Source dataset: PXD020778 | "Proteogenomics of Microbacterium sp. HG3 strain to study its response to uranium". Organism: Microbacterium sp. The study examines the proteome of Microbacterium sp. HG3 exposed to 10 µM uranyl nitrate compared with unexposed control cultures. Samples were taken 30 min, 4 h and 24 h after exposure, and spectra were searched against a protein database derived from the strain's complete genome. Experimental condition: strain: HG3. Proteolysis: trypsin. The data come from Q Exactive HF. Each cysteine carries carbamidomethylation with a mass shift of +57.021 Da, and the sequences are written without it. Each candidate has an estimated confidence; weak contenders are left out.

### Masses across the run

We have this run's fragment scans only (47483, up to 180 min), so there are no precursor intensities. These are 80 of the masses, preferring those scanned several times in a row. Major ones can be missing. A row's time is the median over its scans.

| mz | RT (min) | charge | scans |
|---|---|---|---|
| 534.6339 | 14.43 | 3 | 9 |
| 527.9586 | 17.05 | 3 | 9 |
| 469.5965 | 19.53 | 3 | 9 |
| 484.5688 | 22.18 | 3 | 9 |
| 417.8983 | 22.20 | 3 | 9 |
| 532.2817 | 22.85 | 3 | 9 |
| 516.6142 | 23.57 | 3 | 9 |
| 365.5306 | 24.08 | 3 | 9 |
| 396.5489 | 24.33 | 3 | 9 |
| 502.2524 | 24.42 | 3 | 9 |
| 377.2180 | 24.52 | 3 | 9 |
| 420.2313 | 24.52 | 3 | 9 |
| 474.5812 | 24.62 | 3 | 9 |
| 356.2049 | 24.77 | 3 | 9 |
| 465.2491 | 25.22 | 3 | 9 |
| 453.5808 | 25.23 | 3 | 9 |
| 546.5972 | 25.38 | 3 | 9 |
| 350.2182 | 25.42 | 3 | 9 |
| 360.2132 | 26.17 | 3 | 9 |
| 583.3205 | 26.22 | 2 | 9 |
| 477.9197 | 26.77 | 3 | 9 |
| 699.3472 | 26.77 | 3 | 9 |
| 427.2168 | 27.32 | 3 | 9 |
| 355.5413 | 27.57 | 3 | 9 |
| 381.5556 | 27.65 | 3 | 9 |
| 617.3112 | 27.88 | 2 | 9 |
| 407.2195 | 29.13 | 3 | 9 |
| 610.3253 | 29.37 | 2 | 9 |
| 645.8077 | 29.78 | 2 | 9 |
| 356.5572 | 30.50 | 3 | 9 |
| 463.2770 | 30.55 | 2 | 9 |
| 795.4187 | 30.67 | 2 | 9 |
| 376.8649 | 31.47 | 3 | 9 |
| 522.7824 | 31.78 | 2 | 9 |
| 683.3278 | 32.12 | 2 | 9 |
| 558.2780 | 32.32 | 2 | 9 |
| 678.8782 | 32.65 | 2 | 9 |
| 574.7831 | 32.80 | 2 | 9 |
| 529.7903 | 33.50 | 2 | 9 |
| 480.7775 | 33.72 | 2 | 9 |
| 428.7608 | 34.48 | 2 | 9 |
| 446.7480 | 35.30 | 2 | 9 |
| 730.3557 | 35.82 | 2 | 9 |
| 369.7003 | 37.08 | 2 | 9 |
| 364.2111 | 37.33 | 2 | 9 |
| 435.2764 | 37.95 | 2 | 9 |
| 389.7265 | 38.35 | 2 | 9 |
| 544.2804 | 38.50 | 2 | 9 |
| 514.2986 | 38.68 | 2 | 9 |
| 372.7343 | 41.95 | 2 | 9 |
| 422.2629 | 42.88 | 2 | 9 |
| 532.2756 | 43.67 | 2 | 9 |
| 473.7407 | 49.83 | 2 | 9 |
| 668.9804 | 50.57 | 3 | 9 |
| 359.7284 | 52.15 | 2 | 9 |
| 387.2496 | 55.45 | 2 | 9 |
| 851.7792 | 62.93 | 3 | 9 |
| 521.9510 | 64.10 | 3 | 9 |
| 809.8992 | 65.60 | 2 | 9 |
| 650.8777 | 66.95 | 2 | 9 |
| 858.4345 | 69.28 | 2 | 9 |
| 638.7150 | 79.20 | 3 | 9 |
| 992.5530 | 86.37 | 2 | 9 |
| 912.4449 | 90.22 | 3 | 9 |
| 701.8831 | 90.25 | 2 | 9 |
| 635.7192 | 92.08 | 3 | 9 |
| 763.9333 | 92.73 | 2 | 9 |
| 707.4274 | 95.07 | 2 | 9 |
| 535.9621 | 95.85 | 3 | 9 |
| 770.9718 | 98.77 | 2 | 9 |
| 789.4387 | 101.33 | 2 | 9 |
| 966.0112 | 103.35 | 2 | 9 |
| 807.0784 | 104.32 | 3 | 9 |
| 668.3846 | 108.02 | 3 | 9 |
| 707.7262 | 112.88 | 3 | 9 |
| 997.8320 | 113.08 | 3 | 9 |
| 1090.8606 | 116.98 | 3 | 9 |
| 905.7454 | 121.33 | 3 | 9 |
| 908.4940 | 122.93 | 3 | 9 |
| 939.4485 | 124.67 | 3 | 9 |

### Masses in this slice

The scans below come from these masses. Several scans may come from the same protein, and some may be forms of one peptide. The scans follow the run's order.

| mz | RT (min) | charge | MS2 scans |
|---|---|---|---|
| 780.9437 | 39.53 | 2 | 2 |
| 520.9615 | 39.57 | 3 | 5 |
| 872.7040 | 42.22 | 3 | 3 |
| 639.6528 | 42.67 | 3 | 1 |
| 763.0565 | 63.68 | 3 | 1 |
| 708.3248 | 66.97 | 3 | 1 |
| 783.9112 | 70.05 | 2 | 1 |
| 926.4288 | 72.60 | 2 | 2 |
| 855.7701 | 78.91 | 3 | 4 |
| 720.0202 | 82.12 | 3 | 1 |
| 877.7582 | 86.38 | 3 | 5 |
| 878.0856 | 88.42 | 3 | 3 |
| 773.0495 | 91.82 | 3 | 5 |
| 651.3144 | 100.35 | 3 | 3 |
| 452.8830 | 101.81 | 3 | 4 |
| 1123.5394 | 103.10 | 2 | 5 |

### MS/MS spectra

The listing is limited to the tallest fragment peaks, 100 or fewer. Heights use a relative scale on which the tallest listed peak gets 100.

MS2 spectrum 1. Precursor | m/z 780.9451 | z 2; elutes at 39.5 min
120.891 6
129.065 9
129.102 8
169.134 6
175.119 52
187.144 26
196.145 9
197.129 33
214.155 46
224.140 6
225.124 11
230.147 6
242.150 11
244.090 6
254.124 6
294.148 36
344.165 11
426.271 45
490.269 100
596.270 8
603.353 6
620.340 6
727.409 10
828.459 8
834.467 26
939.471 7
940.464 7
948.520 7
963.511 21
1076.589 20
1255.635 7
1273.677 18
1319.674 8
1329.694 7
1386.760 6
Best candidate: TINRLETITSGSIR
Est. probability: 0.90
Peak labels:
175.12,y1
197.13,b2-H2O
187.14,a2
834.47,y8
963.51,y9
1076.59,y10
1273.68,b12
727.41,b6
828.46,b7
1386.76,b13
620.34,y6

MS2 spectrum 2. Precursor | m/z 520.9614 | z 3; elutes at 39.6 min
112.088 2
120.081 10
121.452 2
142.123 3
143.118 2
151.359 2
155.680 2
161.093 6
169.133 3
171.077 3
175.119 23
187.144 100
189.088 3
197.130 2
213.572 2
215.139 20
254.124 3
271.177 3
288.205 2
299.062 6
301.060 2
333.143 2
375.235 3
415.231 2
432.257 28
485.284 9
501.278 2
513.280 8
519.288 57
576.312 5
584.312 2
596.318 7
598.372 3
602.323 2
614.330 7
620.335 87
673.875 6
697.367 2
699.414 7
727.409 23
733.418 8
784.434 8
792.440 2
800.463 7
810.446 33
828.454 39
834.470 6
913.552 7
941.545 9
The same neutral mass as scan 1, at another charge and at about the same time. Recurring here: scan 1's b6, b7, y1, y6 and y8.
Best candidate: TINRLETITSGSIR
Est. probability: 0.99
Peak labels:
187.14,a2
620.34,y6
519.29,y5
828.45,b7
810.45,b7-H2O
432.26,y4
727.41,b6
175.12,y1
215.14,b2
485.28,b4
941.55,b8
513.28,b9-NH3^2
733.42,y7
913.55,a8
699.41,a6
800.46,a7
161.09,int. TS-CO
834.47,y8
673.88,y12^2
271.18,y2-NH3
598.37,b5
171.08,int. TS-H2O
189.09,int. TS
375.24,y3
415.23,y4-NH3
501.28,y5-H2O
288.21,y2
602.32,y6-H2O
112.09,imm. R-NH3
197.13,b2-H2O
333.14,int. TSGS

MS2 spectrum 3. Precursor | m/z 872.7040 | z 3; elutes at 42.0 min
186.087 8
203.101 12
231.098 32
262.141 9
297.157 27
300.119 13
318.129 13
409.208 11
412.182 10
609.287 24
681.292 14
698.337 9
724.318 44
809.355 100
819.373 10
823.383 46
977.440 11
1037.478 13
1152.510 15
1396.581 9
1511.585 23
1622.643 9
Best candidate: ANASHAEQPAQDDEDDVVDAEFDK
Est. probability: 0.99
Peak labels:
809.36,b8
823.38,y7
724.32,y6
297.16,int. QPA
609.29,y5
1511.59,y13
1152.51,y10
681.29,b7
1037.48,y9
977.44,b10
409.21,y3
412.18,int. PAQD
1396.58,y12
262.14,y2
1622.64,y14-NH3
186.09,b2

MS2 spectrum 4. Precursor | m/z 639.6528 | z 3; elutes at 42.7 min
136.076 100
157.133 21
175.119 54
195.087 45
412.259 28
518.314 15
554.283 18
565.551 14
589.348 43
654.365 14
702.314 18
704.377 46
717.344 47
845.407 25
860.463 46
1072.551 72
Best candidate: RPHYYQPDGVDAIVMR
Est. probability: 0.99
Peak labels:
136.08,imm. Y
1072.55,y10
175.12,y1
717.34,b5
704.38,y6
860.46,y8
589.35,y5
845.41,b6
554.28,b4
518.31,y4

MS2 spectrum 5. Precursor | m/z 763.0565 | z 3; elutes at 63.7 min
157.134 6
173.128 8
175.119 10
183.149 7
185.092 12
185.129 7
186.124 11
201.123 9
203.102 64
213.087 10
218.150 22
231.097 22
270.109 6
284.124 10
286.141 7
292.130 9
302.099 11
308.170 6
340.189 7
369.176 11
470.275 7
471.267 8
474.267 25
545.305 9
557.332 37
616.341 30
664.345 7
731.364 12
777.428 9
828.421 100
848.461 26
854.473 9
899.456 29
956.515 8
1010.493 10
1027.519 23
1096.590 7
Best candidate: no confident match

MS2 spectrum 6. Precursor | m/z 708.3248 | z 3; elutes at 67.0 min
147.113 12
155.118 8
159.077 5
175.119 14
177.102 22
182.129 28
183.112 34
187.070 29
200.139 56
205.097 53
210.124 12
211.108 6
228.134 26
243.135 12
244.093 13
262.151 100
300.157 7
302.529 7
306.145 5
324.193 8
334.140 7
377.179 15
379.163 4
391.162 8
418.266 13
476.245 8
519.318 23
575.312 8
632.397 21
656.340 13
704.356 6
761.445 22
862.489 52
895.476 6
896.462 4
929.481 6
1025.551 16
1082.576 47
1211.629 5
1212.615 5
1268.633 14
Best candidate: unknown
Part of the spectrum fits: FGEGYTELTTGLK, charge 2, m/z 708.36; its peaks: y1 147.11, b2 205.10, b3 334.14, b4 391.16, y4 418.27, y6 632.40, y7 761.45, y8 862.49, y9 1025.55, y10 1082.58, y12 1268.63

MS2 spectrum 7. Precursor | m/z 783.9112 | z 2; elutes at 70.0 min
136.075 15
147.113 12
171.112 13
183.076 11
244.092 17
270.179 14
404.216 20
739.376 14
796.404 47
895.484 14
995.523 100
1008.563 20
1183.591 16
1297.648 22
Best candidate: LGVNSTPTFFVAGEK
Est. probability: 0.90
Peak labels:
995.52,y9
1297.65,y12
404.22,y4
1183.59,y11
270.18,b3
171.11,b2
147.11,y1

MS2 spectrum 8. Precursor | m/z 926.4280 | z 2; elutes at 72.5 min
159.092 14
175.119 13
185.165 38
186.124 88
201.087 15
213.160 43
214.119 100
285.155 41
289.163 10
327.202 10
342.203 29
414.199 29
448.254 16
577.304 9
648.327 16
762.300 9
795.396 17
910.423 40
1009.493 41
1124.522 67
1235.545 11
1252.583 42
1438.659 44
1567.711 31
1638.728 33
Best candidate: NVAEWQDVDFAETTAR
Est. probability: 0.99
Peak labels:
214.12,b2
186.12,a2
1124.52,y10
1438.66,y12
1252.58,y11
285.16,b3
1009.49,y9
910.42,y8
1638.73,y14
1567.71,y13
414.20,b4
795.40,y7
648.33,y6
448.25,y4
201.09,int. AE
159.09,imm. W
175.12,y1
1235.55,y11-NH3
577.30,y5

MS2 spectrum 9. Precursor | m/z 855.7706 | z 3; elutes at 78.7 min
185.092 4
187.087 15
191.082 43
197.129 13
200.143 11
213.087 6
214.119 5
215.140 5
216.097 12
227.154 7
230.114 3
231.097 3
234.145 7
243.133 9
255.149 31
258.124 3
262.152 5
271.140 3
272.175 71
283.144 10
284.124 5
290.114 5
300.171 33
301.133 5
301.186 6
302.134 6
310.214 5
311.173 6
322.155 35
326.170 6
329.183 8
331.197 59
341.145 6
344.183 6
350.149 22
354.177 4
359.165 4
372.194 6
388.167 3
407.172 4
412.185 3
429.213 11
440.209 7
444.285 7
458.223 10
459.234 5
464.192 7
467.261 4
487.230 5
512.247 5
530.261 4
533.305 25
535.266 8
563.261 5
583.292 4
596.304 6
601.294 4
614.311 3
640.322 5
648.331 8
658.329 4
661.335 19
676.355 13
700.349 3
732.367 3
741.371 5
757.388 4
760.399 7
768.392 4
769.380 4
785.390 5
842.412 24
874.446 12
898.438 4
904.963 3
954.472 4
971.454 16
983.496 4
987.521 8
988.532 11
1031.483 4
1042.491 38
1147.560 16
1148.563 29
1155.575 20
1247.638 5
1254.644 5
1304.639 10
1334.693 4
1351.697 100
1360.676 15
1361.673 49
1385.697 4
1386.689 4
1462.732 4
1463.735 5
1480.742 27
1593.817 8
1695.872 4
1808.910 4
Best candidate: WLETAGVNTLEPVIAEGHDGTISR
Est. probability: 0.99
Peak labels:
1351.70,y13
272.18,a2
1042.49,y10
300.17,b2
1480.74,y14
533.31,y5
842.41,y8
1155.58,y11
971.45,y9
676.36,y13^2
197.13,int. PV
216.10,int. NT
429.21,b3
458.22,int. NTLE
243.13,int. LE
1593.82,y15
648.33,y6
329.18,int. NTL
344.18,int. LET
302.13,int. ETA
326.17,int. EPV
311.17,int. NTL-H2O
213.09,int. ET-H2O
310.21,int. PVI
262.15,y2
512.25,b4-H2O
214.12,int. VN
284.12,int. ETA-H2O
785.39,y7
215.14,int. TL
1254.64,y12
1463.74,y14-H2O M+1
1808.91,y17
530.26,b4
1462.73,y14-H2O
757.39,b7
583.29,b5-H2O
954.47,b9-H2O
601.29,b5
231.10,int. ET
904.96,y17^2
271.14,int. GVN
230.11,int. TAG
732.37,y14-NH3^2
Probably co-isolated: YWGGVCLNVGCIPSK, charge 2, m/z 855.41; its peaks: y2 234.15, y3 331.20, b2 350.15, b3 407.17, b4 464.19, b5 563.26, y6 661.34, y7 760.40, y8 874.45, y10 1147.56, y13 1360.68

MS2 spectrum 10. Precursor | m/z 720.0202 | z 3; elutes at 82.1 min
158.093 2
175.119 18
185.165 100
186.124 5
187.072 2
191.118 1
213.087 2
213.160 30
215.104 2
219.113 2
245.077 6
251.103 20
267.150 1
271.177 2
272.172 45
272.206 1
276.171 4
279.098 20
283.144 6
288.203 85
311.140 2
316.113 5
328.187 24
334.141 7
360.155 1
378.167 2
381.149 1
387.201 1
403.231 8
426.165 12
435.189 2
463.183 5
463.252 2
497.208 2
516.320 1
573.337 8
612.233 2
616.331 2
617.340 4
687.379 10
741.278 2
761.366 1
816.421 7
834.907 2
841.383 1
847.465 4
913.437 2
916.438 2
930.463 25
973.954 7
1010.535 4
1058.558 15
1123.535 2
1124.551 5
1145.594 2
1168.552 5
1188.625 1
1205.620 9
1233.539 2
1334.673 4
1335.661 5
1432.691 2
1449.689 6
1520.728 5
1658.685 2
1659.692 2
Best candidate: LVDYFADEFKNENGIDLR
Est. probability: 0.99
Peak labels:
185.17,a2
288.20,y2
213.16,b2
930.46,y8
328.19,b3
279.10,int. DY
251.10,int. DY-CO
175.12,y1
1058.56,y9
426.17,int. DYF
687.38,y6
1205.62,y10
403.23,y3
573.34,y5
816.42,y7
334.14,int. FAD
1449.69,y12
283.14,int. YF-CO
245.08,int. DE
1520.73,y13
463.18,int. FADE
316.11,int. ADE
1334.67,y11
276.17,int. FK
187.07,int. AD
219.11,int. FA
215.10,int. VD
158.09,y1-NH3
311.14,int. YF
271.18,y2-NH3
913.44,y8-NH3
378.17,int. VDY
191.12,int. FA-CO
516.32,y4

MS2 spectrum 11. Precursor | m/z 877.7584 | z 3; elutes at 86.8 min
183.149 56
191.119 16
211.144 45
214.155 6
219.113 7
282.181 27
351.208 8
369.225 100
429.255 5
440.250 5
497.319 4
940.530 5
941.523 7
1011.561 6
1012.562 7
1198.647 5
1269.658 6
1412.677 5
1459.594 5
Best candidate: FAPLASAFGDIECNGFWNHKPPR
Est. probability: 0.60
Peak labels:
369.23,y3
183.15,int. PL-CO
211.14,int. PL
282.18,int. APL
191.12,a2
219.11,b2
1412.68,y11
440.25,int. PLASA
429.26,b4
497.32,y4

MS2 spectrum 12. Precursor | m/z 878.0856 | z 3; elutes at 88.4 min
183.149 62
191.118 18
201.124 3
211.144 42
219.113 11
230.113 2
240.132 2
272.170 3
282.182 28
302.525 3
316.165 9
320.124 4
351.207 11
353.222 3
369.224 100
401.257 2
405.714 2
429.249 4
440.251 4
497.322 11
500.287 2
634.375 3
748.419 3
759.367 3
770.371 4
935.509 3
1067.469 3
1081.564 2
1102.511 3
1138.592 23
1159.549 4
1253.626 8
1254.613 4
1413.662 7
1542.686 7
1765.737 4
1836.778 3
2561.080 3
Best candidate: FAPLASAFGDIECN[+0.9840]GFWNHKPPR
Est. probability: 0.99
Peak labels:
369.22,y3
183.15,int. PL-CO
211.14,int. PL
282.18,int. APL
1138.59,y9
191.12,a2
219.11,b2
497.32,y4
316.17,b3
1253.63,y10
1542.69,y12
1413.66,y11
440.25,int. PLASA
320.12,int. FGD
429.25,b4
1102.51,y19^2
272.17,y2
634.38,y5
748.42,y6
1081.56,y8
500.29,b5
401.26,a4
230.11,int. ASA

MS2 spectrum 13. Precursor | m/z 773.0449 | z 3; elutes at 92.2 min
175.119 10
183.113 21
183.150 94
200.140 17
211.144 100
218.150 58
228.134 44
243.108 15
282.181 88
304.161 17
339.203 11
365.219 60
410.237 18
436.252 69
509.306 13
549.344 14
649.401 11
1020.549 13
Best candidate: not identified

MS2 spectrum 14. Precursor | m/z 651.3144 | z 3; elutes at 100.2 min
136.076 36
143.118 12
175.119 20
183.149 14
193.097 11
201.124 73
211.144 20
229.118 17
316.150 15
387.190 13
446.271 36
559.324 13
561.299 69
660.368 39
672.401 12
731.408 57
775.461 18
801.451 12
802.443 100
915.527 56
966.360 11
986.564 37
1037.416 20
Best candidate: DLGYESADDALAAVDATVR
Est. probability: 0.99
Peak labels:
802.44,y8
201.12,a2
561.30,y5
731.41,y7
915.53,y9
660.37,y6
986.56,y10
136.08,imm. Y
446.27,y4
1037.42,b10
175.12,y1
229.12,b2
387.19,int. VDAT

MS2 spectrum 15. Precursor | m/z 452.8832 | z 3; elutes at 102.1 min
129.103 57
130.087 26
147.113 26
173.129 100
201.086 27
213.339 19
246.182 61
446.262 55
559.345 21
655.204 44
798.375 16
Best candidate: EAGLTAYPEDYK
Est. probability: 0.25
Peak labels:
129.10,y1-H2O
201.09,b2
147.11,y1
130.09,y1-NH3

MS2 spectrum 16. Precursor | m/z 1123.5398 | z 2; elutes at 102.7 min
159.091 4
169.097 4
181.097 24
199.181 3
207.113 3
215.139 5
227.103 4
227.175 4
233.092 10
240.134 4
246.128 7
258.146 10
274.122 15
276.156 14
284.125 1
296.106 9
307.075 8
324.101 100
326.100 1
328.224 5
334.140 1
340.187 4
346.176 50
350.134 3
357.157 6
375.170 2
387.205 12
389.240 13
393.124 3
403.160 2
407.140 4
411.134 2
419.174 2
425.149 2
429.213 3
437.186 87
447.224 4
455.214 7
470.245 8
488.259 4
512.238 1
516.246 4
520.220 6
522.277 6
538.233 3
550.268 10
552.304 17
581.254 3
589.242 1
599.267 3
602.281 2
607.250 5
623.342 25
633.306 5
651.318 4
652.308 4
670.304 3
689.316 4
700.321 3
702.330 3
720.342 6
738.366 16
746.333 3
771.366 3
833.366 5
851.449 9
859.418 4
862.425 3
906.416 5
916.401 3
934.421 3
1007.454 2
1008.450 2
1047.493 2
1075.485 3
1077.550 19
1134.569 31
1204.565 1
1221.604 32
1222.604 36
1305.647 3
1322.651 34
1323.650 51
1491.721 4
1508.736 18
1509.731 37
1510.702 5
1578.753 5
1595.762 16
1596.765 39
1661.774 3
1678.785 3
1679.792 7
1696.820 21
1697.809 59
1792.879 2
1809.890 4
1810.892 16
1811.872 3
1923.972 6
Best candidate: YCLITSWTSGPELDAYIEK
Est. probability: 0.99
Peak labels:
324.10,b2
437.19,b3
1323.65,y12 M+1
1222.60,y11 M+1
1322.65,y12
1221.60,y11
1134.57,y10
623.34,y5
1696.82,y15
1077.55,y9
552.30,y4
1595.76,y14
738.37,y6
274.12,int. CL
276.16,y2
389.24,y3
387.21,int. CLI
258.15,y2-H2O
550.27,b4
851.45,y7
296.11,a2
246.13,int. CL-CO
1679.79,y15-NH3
455.21,int. PELD
522.28,a4
357.16,int. TSW-H2O
720.34,b6-H2O
328.22,int. LIT
906.42,b7-H2O
633.31,b5-H2O
215.14,int. IT
651.32,b5
227.18,int. LI
340.19,int. PEL
227.10,int. PE
689.32,int. PELDAY
159.09,imm. W
1809.89,y16
199.18,int. LI-CO
350.13,int. DAY
1678.79,y15-H2O
419.17,b3-H2O
375.17,int. TSW
1792.88,y16-NH3
1204.57,y11-NH3
284.13,int. GPE

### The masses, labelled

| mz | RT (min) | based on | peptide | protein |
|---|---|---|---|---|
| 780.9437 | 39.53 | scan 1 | TINRLETITSGSIR | - |
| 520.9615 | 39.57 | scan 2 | TINRLETITSGSIR | - |
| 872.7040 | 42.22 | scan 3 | ANASHAEQPAQDDEDDVVDAEFDK | Chaperone protein DnaK (A0A4Y4B509) |
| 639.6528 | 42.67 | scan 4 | RPHYYQPDGVDAIVMR | - |
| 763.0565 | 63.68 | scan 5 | unlabelled | - |
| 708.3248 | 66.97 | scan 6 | unlabelled | - |
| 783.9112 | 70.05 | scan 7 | LGVNSTPTFFVAGEK | - |
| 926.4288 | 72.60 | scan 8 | NVAEWQDVDFAETTAR | - |
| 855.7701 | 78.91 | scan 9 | WLETAGVNTLEPVIAEGHDGTISR | - |
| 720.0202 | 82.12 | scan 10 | LVDYFADEFKNENGIDLR | Chaperone protein DnaK (A0A4Y4B509) |
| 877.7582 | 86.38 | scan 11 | FAPLASAFGDIECNGFWNHKPPR (uncertain) | Uncharacterized protein (A0A4Y4B7N7), if the peptide is right |
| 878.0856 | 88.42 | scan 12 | FAPLASAFGDIECN[+0.9840]GFWNHKPPR | Uncharacterized protein (A0A4Y4B7N7) |
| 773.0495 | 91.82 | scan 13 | unlabelled | - |
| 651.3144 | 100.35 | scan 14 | DLGYESADDALAAVDATVR | - |
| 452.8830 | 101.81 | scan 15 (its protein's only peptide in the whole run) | EAGLTAYPEDYK (only a guess) | Sugar ABC transporter substrate-binding protein (A0A147EUB1), if the peptide is right (rests on one peptide) |
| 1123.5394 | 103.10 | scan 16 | YCLITSWTSGPELDAYIEK | Uncharacterized protein (A0A4Y4B7N7) |

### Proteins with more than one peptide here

- Scans 3 and 10: 2 peptides of Chaperone protein DnaK (dnaK_1, A0A4Y4B509, Microbacterium maritypicum). These scans cover residues 229-246 and 598-621 of its 621 residues.
- Scans 12 and 16: 2 peptides of Uncharacterized protein (F6W70_09220, A0A4Y4B7N7, Microbacterium maritypicum). These scans cover residues 45-67 and 190-208 of its 257 residues. Scan 11 may belong here too.